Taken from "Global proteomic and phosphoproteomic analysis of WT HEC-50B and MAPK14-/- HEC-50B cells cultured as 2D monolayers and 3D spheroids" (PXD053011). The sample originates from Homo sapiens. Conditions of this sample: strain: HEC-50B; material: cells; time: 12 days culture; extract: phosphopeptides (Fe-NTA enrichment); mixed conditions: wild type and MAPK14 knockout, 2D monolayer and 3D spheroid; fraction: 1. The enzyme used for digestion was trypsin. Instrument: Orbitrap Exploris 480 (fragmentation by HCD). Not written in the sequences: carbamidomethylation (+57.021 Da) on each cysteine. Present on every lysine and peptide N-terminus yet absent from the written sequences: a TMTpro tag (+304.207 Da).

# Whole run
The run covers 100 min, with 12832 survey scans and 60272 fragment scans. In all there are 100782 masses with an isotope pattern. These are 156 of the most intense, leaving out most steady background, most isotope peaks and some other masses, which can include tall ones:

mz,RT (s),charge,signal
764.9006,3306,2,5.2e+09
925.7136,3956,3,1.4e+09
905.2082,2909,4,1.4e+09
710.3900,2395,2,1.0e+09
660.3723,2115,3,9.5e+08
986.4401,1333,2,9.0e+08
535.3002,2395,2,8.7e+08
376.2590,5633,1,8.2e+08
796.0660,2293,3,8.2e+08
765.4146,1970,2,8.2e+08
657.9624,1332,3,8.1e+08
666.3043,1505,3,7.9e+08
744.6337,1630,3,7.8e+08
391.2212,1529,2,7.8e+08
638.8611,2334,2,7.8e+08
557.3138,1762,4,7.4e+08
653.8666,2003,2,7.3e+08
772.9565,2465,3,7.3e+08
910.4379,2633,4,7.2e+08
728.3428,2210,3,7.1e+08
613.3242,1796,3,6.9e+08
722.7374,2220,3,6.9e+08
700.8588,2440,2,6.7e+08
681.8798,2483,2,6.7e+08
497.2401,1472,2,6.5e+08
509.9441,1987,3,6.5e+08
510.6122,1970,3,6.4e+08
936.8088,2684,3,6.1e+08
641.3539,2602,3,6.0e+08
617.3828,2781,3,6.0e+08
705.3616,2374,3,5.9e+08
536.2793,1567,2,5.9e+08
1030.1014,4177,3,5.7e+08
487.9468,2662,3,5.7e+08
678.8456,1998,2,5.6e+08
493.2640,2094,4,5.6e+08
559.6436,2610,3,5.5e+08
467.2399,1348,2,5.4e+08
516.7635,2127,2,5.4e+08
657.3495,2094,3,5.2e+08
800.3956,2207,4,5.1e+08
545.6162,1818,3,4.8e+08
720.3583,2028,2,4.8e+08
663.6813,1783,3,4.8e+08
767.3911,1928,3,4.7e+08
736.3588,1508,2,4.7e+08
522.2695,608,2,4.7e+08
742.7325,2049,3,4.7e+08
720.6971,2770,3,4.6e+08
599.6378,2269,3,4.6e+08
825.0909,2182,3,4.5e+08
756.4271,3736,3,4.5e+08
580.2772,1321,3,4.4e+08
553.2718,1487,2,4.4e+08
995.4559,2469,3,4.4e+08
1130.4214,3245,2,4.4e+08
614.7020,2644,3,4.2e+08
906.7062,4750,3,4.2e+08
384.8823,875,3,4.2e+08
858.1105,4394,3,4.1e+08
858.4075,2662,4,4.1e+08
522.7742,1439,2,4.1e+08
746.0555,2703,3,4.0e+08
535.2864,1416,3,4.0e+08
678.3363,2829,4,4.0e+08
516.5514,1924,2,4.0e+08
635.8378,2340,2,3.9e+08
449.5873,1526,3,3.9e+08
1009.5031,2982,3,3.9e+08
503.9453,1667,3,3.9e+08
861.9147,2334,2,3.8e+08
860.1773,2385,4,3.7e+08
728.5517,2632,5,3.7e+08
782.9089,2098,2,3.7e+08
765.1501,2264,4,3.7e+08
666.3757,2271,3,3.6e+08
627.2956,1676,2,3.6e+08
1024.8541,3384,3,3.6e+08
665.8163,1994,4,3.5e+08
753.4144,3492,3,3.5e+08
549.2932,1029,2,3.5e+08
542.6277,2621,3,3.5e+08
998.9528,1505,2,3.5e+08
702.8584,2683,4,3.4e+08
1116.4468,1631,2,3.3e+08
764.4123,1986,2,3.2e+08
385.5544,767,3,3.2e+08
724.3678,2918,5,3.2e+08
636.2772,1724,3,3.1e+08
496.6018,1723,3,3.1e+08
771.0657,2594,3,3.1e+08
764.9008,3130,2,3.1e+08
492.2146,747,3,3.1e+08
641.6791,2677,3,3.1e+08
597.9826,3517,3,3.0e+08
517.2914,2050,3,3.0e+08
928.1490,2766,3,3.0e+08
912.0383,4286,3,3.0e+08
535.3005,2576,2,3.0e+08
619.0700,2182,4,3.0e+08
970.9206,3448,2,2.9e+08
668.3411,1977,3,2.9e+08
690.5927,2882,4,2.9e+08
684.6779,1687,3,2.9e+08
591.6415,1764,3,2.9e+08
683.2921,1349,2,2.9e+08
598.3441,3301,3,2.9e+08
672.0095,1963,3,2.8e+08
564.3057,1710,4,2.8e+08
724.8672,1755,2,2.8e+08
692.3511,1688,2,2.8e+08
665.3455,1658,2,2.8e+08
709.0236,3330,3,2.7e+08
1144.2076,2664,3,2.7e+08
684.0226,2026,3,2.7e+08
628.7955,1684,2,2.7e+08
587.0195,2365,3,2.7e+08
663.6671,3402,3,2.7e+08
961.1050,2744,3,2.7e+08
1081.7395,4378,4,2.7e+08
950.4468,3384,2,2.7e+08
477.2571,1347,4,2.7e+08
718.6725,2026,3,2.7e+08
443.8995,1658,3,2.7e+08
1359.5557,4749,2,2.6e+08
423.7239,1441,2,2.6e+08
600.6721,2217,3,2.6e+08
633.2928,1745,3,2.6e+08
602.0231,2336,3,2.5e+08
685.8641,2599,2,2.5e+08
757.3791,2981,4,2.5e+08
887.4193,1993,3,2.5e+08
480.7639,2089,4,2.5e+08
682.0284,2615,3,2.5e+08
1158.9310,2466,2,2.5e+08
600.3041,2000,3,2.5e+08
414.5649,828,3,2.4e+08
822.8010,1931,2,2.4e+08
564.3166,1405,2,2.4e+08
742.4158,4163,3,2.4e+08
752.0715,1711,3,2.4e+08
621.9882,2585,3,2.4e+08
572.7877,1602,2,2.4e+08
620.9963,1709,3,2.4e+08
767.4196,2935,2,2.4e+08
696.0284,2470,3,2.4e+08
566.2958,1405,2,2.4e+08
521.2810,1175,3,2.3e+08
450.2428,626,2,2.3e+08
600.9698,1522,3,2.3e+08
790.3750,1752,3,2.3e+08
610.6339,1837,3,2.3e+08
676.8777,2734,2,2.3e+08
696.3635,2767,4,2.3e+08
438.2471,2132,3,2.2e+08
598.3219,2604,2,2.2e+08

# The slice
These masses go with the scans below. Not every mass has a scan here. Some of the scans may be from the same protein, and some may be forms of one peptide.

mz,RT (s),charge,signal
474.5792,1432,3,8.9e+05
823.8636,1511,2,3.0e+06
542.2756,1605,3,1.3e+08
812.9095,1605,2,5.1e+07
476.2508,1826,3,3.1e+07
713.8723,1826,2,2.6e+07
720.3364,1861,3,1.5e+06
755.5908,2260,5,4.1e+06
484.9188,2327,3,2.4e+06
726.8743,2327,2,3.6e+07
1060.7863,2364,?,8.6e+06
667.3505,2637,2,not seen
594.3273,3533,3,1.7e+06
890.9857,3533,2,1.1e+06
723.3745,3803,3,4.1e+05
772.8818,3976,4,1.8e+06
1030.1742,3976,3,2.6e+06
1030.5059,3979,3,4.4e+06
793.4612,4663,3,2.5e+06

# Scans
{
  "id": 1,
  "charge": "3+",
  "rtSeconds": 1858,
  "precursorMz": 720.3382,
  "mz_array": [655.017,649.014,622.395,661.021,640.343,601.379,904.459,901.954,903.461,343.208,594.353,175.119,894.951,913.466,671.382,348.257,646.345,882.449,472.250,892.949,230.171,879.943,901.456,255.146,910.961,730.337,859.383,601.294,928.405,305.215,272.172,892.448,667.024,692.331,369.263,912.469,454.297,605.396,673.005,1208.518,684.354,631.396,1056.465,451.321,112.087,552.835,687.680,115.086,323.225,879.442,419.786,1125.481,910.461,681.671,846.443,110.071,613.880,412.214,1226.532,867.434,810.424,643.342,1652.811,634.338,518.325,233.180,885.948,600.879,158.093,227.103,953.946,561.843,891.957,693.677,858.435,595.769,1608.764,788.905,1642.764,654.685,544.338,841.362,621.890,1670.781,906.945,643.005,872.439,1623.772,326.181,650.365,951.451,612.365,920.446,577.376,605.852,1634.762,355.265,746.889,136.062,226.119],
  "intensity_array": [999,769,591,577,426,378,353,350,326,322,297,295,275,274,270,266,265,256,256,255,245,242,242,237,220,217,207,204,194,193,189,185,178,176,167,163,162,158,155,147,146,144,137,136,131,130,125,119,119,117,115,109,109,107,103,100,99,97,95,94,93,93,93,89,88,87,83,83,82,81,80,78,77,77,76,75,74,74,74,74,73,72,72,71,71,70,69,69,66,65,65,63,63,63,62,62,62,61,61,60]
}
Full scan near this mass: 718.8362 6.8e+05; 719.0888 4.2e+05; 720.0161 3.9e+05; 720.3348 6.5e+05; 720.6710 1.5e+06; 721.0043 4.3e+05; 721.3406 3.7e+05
Suggested sequence: KTS[+79.9663]QS[+79.9663]EEEEAPR 0.98
Ions assigned: 112.09 immonium R-NH3; 158.09 y1-NH3; 175.12 y1; 255.15 y2-NH3; 272.17 y2; 305.22 tag ion; 326.18 y3-NH3; 343.21 y3; 369.26 b1++; 419.79 b2++; 454.30 b3-H3PO4++; 472.25 y4; 518.33 b4-H3PO4++; 601.29 y5; 687.68 precursor-H3PO4+++; 730.34 y6; 841.36 y7-H2O; 859.38 y7; 928.41 y8-H3PO4; 1056.47 y9-H3PO4

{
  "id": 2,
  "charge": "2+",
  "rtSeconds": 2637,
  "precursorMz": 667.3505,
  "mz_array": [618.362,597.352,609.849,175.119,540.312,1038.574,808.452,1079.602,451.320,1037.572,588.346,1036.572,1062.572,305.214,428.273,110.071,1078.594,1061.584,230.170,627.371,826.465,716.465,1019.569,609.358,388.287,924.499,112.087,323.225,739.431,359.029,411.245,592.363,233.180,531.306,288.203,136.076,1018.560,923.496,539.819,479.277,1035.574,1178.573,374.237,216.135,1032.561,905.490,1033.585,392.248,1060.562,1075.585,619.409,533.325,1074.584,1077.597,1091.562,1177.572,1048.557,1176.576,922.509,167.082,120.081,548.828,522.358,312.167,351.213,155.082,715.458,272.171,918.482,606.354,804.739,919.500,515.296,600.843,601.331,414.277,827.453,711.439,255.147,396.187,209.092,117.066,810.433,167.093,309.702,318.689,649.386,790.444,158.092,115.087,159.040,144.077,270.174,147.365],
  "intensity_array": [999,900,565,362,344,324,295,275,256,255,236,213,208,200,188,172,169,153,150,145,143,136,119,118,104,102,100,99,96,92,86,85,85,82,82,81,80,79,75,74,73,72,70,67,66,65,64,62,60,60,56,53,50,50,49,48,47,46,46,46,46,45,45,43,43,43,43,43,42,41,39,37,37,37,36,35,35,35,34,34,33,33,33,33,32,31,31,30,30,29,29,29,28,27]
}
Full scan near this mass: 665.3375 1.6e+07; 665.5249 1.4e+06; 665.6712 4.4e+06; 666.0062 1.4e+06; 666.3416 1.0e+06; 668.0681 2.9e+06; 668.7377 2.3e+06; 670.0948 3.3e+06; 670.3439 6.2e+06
Suggested sequence: SSLFS[+79.9663]PRR 0.99
Ions assigned: 112.09 immonium R-NH3; 120.08 immonium F; 158.09 y1-NH3; 175.12 y1; 305.21 tag ion; 392.25 b1; 411.25 y3-NH3; 428.27 y3; 479.28 b2; 531.31 b7-H3PO4++; 592.36 b3; 618.36 precursor-H3PO4++; 711.44 a4; 739.43 b4; 808.45 b5-H3PO4

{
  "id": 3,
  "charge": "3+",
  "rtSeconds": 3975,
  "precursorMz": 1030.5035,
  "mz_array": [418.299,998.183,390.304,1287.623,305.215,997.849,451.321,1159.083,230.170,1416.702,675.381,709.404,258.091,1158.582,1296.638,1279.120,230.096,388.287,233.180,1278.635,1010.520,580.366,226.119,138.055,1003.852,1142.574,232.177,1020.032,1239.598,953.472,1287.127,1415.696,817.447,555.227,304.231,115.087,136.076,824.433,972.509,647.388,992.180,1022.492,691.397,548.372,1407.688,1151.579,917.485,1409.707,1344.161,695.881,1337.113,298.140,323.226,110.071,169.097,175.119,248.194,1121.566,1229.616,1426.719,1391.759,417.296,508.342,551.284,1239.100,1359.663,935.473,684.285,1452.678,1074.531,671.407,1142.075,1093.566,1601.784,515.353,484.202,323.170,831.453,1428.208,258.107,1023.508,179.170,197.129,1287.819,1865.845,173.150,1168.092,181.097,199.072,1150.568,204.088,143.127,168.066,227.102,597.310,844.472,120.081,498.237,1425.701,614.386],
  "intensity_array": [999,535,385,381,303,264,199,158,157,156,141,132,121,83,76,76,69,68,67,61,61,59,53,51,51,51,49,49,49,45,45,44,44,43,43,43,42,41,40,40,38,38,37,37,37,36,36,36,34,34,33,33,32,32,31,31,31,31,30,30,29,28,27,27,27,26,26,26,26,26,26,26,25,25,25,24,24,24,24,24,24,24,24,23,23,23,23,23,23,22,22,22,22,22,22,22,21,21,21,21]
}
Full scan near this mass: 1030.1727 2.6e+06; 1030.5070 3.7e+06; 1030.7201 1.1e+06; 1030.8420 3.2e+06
Suggested sequence: LPCPAEGEAELELRVS[+79.9663]EDEEK isolated at M+1 0.99
Ions assigned: 258.11 internal AEG; 298.14 internal PAE; 305.22 tag ion; 390.30 a1; 418.30 b1; 451.32 y1; 484.20 internal PAEGE; 515.35 b2; 555.23 internal PCPAE; 580.37 y2; 647.39 a3; 675.38 b3; 691.40 y3-H2O; 695.88 y9-H3PO4++; 709.40 y3; 824.43 y4; 953.47 y5; 972.51 b6; 1022.49 y6-H3PO4; 1074.53 y16-H3PO4++; 1121.57 y7-H3PO4; 1158.58 b8; 1229.62 b9; 1287.13 y20-H3PO4++; 1287.62 y20-H3PO4++ isotope

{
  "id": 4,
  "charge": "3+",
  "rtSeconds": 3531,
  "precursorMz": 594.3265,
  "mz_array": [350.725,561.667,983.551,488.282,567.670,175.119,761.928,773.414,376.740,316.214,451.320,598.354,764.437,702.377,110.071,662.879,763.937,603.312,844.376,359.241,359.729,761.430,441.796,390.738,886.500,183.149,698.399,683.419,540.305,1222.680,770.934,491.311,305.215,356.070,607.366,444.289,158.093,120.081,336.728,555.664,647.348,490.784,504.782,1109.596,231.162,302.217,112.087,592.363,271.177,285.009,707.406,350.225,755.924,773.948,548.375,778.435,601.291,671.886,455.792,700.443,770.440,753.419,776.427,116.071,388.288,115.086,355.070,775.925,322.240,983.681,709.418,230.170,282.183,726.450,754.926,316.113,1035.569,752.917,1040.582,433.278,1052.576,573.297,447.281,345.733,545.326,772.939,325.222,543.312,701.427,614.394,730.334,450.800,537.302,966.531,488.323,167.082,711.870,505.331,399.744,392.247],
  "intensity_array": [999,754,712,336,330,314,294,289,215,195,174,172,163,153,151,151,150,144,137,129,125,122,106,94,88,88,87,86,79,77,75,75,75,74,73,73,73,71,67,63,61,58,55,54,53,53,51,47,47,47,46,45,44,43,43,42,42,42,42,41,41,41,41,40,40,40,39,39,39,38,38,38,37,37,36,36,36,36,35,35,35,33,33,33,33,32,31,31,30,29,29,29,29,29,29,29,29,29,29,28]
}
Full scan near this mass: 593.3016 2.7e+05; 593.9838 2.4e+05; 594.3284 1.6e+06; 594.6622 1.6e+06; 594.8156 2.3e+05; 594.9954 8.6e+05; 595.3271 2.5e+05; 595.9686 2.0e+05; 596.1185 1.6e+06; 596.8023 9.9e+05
Suggested sequence: RLGS[+79.9663]PLAVDEALR 0.99
Ions assigned: 112.09 immonium R-NH3; 158.09 y1-NH3; 175.12 y1; 231.16 b1++; 271.18 y2-NH3; 282.18 internal PLA; 305.22 tag ion; 316.11 internal DEA; 316.21 b3++; 350.73 b4-H3PO4++; 359.24 y3; 455.79 b6-H3PO4++; 488.28 y4; 491.31 b7-H3PO4++; 504.78 b6++; 540.31 b7++; 561.67 precursor-H3PO4+++; 598.35 b9-H3PO4++; 603.31 y5; 614.39 b3-NH3; 647.35 b9++; 662.88 b10-H3PO4++; 698.40 b11-H3PO4++; 700.44 b4-H3PO4; 702.38 y6; 711.87 b10++; 773.41 y7; 886.50 y8; 966.53 y9-NH3; 983.55 y9; 1052.58 y10-H3PO4; 1109.60 y11-H3PO4; 1222.68 y12-H3PO4

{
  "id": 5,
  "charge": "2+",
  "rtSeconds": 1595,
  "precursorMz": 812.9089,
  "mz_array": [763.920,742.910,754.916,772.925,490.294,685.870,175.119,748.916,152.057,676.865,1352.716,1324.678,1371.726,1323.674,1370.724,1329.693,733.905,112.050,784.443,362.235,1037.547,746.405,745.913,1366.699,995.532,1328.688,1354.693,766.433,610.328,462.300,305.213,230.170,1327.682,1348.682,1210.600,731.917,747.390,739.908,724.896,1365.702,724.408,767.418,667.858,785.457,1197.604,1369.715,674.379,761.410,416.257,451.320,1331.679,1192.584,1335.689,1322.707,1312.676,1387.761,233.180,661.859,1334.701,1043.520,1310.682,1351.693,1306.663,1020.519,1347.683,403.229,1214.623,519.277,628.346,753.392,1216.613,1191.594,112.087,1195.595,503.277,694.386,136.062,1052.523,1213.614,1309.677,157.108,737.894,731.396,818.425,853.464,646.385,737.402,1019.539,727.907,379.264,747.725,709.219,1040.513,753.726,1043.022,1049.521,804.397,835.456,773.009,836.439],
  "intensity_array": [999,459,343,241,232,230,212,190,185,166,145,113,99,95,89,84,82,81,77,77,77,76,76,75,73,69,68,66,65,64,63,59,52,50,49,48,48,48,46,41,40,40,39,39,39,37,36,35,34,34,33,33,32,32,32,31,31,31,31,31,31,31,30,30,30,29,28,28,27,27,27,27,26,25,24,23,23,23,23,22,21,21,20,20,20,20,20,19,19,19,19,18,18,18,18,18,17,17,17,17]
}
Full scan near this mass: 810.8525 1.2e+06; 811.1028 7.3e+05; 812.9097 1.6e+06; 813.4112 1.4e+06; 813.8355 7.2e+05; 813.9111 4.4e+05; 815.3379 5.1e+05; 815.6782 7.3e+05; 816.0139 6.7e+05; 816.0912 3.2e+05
Suggested sequence: GQPSS[+79.9663]PQRLDR 0.98
Ions assigned: 112.09 immonium R-NH3; 157.11 y1-H2O; 175.12 y1; 305.21 tag ion; 362.24 b1; 403.23 y3; 462.30 a2; 490.29 b2; 519.28 y9-H3PO4++; 610.33 internal PQRLD; 646.39 a4; 674.38 b4; 676.87 b10-H3PO4++; 763.92 precursor-H3PO4++; 766.43 y6-H2O; 767.42 y6-NH3; 784.44 y6; 804.40 precursor-NH3++; 853.46 y7-H3PO4; 1037.55 y9-H3PO4; 1352.72 b10-H3PO4

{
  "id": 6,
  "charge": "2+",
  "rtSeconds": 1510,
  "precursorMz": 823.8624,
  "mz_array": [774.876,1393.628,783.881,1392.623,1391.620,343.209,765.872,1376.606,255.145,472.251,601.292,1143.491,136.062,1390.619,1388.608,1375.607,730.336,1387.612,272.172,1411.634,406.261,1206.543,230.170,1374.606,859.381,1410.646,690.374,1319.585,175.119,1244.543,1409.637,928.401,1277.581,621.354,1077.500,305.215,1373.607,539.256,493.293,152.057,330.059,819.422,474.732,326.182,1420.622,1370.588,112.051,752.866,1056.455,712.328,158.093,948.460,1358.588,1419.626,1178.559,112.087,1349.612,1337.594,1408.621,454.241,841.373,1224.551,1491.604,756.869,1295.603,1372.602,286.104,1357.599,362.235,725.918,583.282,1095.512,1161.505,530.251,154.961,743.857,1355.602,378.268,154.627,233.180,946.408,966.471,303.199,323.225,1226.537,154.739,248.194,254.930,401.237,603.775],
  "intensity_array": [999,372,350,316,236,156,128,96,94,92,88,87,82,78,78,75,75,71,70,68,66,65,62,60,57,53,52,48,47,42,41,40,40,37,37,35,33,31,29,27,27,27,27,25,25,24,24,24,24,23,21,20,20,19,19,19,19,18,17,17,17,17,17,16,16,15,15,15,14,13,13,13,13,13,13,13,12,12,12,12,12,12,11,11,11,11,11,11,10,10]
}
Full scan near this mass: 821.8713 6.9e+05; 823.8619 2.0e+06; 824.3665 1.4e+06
Against scan 1, the neutral mass is about 512.28 Da lighter. The peaks in common include scan 1's y1, y2, y3, y4, y5, y6 and y7.
Suggested sequence: TSQS[+79.9663]EEEEAPR 0.99
Ions assigned: 112.09 immonium R-NH3; 158.09 y1-NH3; 175.12 y1; 255.15 y2-NH3; 272.17 y2; 305.22 tag ion; 326.18 y3-NH3; 343.21 y3; 378.27 a1; 406.26 b1; 454.24 y4-H2O; 472.25 y4; 493.29 b2; 583.28 y5-H2O; 601.29 y5; 621.35 b3; 690.37 b4-H3PO4; 712.33 y6-H2O; 730.34 y6; 774.88 precursor-H3PO4++; 819.42 b5-H3PO4; 841.37 y7-H2O; 859.38 y7; 928.40 y8-H3PO4; 948.46 b6-H3PO4; 1056.46 y9-H3PO4; 1077.50 b7-H3PO4; 1143.49 y10-H3PO4; 1206.54 b8-H3PO4; 1277.58 b9-H3PO4

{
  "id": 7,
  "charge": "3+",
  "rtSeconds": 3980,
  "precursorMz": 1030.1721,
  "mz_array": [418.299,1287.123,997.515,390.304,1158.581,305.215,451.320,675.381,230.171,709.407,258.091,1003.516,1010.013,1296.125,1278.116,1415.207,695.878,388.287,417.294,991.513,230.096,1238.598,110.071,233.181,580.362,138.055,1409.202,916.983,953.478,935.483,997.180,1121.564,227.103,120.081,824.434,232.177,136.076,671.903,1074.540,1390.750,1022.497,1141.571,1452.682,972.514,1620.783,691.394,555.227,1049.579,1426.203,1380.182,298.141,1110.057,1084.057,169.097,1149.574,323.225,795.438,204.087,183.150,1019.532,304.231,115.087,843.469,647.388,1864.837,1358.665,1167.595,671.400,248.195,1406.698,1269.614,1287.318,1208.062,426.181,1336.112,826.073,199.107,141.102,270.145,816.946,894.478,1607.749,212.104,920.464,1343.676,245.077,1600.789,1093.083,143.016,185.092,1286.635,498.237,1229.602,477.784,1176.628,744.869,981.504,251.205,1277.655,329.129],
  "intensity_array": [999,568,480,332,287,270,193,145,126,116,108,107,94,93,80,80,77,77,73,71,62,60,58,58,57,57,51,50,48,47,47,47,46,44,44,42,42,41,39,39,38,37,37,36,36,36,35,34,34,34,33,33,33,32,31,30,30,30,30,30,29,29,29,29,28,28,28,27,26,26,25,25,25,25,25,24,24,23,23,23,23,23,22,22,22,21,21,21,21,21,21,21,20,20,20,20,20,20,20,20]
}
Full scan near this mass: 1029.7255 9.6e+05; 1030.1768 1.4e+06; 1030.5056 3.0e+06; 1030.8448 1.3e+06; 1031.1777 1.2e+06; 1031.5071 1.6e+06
Suggested sequence: LPCPAEGEAELELRVS[+79.9663]EDEEK 0.99
Ions assigned: 141.10 internal PA-CO; 169.10 internal PA; 230.10 internal PC-CO; 245.08 internal ED; 258.09 internal PC; 298.14 internal PAE; 305.22 tag ion; 329.13 internal CPA; 390.30 a1; 418.30 b1; 426.18 internal PCPA; 451.32 y1; 555.23 internal PCPAE; 580.36 y2; 647.39 a3; 675.38 b3; 691.39 y3-H2O; 695.88 y9-H3PO4++; 709.41 y3; 744.87 y9++; 816.95 y11-H3PO4++; 824.43 y4; 843.47 b5; 916.98 y13-H3PO4++; 935.48 b14++; 953.48 y5; 972.51 b6; 981.50 y14-H3PO4++; 997.52 precursor-H3PO4+++; 1010.01 y15-H3PO4++; 1019.53 b16-H3PO4++; 1022.50 y6-H3PO4; 1074.54 y16-H3PO4++; 1084.06 b17-H3PO4++; 1110.06 y17-H3PO4++; 1121.56 y7-H3PO4; 1141.57 b18-H3PO4++; 1158.58 b8; 1238.60 y19-H3PO4++; 1277.66 y8-H3PO4; 1287.12 y20-H3PO4++; 1336.11 y20++; 1358.67 b10; 1390.75 y9-H3PO4; 1600.79 b12

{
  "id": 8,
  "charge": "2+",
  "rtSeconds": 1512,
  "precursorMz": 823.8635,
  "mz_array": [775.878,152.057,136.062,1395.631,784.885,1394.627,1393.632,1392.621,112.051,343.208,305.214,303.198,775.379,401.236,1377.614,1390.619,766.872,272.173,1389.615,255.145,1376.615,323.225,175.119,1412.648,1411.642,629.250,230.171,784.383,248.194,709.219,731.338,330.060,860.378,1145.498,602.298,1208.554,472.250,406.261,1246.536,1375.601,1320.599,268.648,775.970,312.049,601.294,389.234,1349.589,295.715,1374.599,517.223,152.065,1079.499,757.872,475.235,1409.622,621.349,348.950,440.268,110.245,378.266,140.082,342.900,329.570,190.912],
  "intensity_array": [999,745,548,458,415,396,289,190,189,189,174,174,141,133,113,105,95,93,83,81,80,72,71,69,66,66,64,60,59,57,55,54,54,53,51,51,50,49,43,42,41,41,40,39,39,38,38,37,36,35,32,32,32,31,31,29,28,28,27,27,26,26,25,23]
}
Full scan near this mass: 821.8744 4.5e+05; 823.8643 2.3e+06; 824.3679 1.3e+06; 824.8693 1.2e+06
The same precursor as scan 6 and at about the same time. Recurring here: scan 6's b1, b3, y1, y2, y3, y4 and y5.
Suggested sequence: TSQS[+79.9663]EEEEAPR 0.85
Ions assigned: 175.12 y1; 255.15 y2-NH3; 272.17 y2; 305.21 tag ion; 343.21 y3; 378.27 a1; 406.26 b1; 472.25 y4; 601.29 y5; 621.35 b3

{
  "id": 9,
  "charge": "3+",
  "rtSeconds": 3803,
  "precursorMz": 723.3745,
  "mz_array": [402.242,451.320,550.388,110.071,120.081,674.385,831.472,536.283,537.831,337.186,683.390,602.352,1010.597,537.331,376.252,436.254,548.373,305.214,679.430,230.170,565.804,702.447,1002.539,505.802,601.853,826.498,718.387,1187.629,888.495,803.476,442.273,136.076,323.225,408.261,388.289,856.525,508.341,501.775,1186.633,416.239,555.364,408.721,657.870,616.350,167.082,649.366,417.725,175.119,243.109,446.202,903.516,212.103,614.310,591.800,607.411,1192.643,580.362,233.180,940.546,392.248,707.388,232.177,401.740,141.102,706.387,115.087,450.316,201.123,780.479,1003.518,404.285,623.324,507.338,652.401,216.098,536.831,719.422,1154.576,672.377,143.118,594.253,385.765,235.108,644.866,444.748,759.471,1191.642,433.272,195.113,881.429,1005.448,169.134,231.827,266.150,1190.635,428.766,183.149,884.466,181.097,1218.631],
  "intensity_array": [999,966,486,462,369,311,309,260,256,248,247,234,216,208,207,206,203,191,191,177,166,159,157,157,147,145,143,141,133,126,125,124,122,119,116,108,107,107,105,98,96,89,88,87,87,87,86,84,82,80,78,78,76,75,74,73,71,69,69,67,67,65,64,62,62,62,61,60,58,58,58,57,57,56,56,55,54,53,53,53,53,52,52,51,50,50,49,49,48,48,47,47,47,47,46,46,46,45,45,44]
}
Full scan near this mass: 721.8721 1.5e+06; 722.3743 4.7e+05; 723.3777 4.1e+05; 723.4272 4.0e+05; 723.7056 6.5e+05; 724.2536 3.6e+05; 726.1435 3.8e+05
Suggested sequence: ACIS[+79.9663]IGNQNFEVK 0.99
Ions assigned: 120.08 immonium F; 305.21 tag ion; 376.25 b1; 451.32 y1; 536.28 b2; 550.39 y2; 649.37 b3; 679.43 y3; 718.39 b4-H3PO4; 826.50 y4; 831.47 b5-H3PO4; 888.50 b6-H3PO4; 940.55 y5; 1002.54 b7-H3PO4

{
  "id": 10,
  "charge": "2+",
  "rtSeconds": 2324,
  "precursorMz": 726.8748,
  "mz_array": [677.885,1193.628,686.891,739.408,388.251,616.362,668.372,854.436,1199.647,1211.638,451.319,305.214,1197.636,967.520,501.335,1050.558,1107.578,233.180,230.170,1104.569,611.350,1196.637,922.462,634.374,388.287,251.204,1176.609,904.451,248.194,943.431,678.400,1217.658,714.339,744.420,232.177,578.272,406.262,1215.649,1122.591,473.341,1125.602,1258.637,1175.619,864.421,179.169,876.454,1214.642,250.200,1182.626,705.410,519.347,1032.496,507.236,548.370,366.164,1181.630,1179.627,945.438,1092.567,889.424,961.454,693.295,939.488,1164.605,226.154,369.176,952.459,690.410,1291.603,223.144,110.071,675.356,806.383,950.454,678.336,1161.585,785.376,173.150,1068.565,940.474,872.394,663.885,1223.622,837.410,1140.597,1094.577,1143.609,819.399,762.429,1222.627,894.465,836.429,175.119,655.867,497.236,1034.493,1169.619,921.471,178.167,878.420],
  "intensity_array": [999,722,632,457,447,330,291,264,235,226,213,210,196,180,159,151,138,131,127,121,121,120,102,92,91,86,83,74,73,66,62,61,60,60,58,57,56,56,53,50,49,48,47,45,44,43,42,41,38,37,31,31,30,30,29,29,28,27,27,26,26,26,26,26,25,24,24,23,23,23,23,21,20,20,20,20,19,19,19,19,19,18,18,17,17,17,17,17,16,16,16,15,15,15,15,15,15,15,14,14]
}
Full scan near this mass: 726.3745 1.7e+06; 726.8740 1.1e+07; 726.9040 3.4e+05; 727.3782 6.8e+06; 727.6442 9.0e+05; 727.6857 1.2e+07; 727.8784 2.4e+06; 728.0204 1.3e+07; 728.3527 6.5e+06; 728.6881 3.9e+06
Suggested sequence: T[+79.9663]IDAGCK 0.99
Ions assigned: 305.21 tag ion; 451.32 y1; 501.34 b2-H3PO4; 611.35 y2; 616.36 b3-H3PO4; 668.37 y3; 677.89 precursor-H3PO4++; 714.34 b3; 739.41 y4; 744.42 b5-H3PO4; 785.38 b4; 836.43 y5-H2O; 837.41 y5-NH3; 854.44 y5; 904.45 b6-H3PO4; 967.52 y6

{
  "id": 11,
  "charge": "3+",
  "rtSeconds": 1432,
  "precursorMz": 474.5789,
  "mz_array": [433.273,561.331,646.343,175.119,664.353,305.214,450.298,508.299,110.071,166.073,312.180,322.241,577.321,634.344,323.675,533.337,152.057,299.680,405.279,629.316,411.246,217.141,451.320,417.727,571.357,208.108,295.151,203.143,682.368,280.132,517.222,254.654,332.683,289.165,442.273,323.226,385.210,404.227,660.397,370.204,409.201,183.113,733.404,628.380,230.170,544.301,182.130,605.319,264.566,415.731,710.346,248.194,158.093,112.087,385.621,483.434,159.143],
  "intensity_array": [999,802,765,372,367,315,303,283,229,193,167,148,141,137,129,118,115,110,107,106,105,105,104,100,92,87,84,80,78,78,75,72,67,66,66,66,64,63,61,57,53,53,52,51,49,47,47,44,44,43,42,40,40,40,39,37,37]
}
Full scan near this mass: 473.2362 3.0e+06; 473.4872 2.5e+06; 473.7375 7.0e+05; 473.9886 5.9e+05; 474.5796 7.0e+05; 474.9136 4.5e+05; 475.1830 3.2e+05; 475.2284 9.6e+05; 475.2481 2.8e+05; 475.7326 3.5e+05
Suggested sequence: QQVSS[+79.9663]PVHR 0.98
Ions assigned: 110.07 immonium H; 112.09 immonium R-NH3; 158.09 y1-NH3; 175.12 y1; 254.65 y4++; 289.17 y5-H3PO4++; 295.15 y2-NH3; 305.21 tag ion; 312.18 y2; 332.68 y6-H3PO4++; 405.28 a1; 411.25 y3; 433.27 b1; 508.30 y4; 533.34 a2; 544.30 b2-NH3; 561.33 b2; 577.32 y5-H3PO4; 660.40 b3; 664.35 y6-H3PO4

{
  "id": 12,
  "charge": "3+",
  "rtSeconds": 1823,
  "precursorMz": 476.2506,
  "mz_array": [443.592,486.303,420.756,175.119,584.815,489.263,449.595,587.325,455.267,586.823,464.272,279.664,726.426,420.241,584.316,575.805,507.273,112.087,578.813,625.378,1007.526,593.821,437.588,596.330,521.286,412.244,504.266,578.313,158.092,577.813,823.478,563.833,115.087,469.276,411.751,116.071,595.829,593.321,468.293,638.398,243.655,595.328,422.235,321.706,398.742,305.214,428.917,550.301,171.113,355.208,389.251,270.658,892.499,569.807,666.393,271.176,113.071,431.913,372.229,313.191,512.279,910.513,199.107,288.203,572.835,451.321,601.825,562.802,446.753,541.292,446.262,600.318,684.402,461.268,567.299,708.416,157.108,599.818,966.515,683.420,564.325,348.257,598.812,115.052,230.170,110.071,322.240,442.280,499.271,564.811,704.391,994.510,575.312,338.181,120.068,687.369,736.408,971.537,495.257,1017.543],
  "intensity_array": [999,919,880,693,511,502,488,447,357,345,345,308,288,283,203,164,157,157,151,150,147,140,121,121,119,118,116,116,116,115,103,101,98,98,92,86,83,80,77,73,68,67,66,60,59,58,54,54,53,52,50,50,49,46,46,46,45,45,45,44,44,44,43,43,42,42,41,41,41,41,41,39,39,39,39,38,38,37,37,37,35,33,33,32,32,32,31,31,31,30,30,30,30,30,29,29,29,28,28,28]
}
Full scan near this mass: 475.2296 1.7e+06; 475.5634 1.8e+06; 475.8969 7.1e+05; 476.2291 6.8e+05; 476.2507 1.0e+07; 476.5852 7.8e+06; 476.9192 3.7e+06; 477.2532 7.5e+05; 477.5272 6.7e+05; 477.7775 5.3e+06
Suggested sequence: DS[+79.9663]PTRPTLR 0.99
Ions assigned: 112.09 immonium R-NH3; 157.11 y1-H2O; 158.09 y1-NH3; 171.11 internal PT-CO; 175.12 y1; 199.11 internal PT; 243.66 y4++; 271.18 y2-NH3; 288.20 y2; 305.21 tag ion; 313.19 y5-NH3++; 321.71 y5++; 355.21 internal PTR; 372.23 y6++; 389.25 y3; 411.75 y7-H2O++; 412.24 y7-NH3++; 420.24 b1; 420.76 y7++; 422.24 b5-H3PO4++; 443.59 precursor-H3PO4+++; 455.27 y8-H3PO4++; 468.29 y4-H2O; 469.28 y4-NH3; 486.30 y4; 489.26 b2-H3PO4; 521.29 b7-H3PO4++; 625.38 y5-NH3; 666.39 internal PTRPTL; 687.37 b4-H3PO4; 726.43 y6-NH3; 823.48 y7-NH3

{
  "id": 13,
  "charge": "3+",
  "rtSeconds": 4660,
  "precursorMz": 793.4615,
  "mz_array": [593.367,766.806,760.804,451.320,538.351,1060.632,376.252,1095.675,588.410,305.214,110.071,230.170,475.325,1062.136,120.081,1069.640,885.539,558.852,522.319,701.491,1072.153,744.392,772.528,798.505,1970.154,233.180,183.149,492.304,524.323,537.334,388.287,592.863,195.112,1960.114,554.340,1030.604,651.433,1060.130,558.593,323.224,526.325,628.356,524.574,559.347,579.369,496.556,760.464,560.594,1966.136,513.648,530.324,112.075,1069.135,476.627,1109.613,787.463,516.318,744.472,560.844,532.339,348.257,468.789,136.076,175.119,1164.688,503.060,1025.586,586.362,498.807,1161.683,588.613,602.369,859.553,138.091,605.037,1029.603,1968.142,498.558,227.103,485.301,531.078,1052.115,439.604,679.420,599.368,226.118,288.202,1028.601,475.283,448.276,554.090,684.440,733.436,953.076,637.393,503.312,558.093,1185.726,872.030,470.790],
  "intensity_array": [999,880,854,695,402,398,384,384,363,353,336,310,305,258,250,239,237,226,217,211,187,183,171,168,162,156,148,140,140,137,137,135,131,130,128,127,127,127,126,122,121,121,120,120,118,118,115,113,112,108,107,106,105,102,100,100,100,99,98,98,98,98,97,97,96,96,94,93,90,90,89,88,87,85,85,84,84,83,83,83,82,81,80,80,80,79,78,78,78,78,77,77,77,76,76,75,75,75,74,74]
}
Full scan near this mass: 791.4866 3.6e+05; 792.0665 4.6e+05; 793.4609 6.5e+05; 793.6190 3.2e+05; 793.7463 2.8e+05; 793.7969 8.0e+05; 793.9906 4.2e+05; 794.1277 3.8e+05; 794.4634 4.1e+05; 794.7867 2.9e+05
Suggested sequence: AVLIASTRS[+79.9663]PISFLSK 0.98
Ions assigned: 120.08 immonium F; 305.21 tag ion; 348.26 a1; 376.25 b1; 451.32 y1; 475.33 b2; 538.35 y2; 558.85 b8++; 588.41 b3; 593.37 b9-H3PO4++; 651.43 y3; 701.49 b4; 760.80 precursor-H3PO4+++; 772.53 b5; 787.46 precursor-H2O+++; 798.51 y4; 859.55 b6; 872.03 b14-H3PO4++; 885.54 y5; 953.08 y15-H3PO4++; 1095.68 y7; 1164.69 y8-H3PO4; 1185.73 b9-H3PO4

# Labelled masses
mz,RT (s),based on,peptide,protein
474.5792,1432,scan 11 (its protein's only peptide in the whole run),QQVSS[+79.9663]PVHR,ZKSCAN2 (rests on one peptide)
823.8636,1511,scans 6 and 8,TSQS[+79.9663]EEEEAPR,MICAL3
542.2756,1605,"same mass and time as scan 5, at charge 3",GQPSS[+79.9663]PQRLDR,CD2BP2
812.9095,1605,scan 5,GQPSS[+79.9663]PQRLDR,CD2BP2
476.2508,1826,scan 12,DS[+79.9663]PTRPTLR,MICAL3
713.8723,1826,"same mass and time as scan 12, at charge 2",DS[+79.9663]PTRPTLR,MICAL3
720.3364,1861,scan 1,KTS[+79.9663]QS[+79.9663]EEEEAPR,MICAL3
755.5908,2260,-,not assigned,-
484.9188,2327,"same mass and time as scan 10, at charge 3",T[+79.9663]IDAGCK,MAP2K6
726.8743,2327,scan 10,T[+79.9663]IDAGCK,MAP2K6
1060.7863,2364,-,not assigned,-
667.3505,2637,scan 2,SSLFS[+79.9663]PRR,MICAL3
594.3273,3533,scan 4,RLGS[+79.9663]PLAVDEALR,MICAL3
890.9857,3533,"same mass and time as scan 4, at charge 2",RLGS[+79.9663]PLAVDEALR,MICAL3
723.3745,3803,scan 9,ACIS[+79.9663]IGNQNFEVK,MAP2K6
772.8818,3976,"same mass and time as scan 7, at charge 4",LPCPAEGEAELELRVS[+79.9663]EDEEK,MICAL3
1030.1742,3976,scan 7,LPCPAEGEAELELRVS[+79.9663]EDEEK,MICAL3
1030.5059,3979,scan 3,LPCPAEGEAELELRVS[+79.9663]EDEEK isolated at M+1,MICAL3
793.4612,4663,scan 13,AVLIASTRS[+79.9663]PISFLSK,MICAL3

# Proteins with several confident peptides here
- Scans 1, 2, 3, 4, 6, 7, 8, 12 and 13: 7 peptides of [F-actin]-monooxygenase MICAL3 (MICAL3, Q7RTP6). These scans cover residues 641-656, 683-694, 1119-1139, 1307-1319, 1648-1656 and 1700-1707 of its 2002 residues.
- Scans 9 and 10: 2 peptides of Dual specificity mitogen-activated protein kinase kinase 6 (MAP2K6, P52564). These scans cover residues 37-49 and 211-217 of its 334 residues.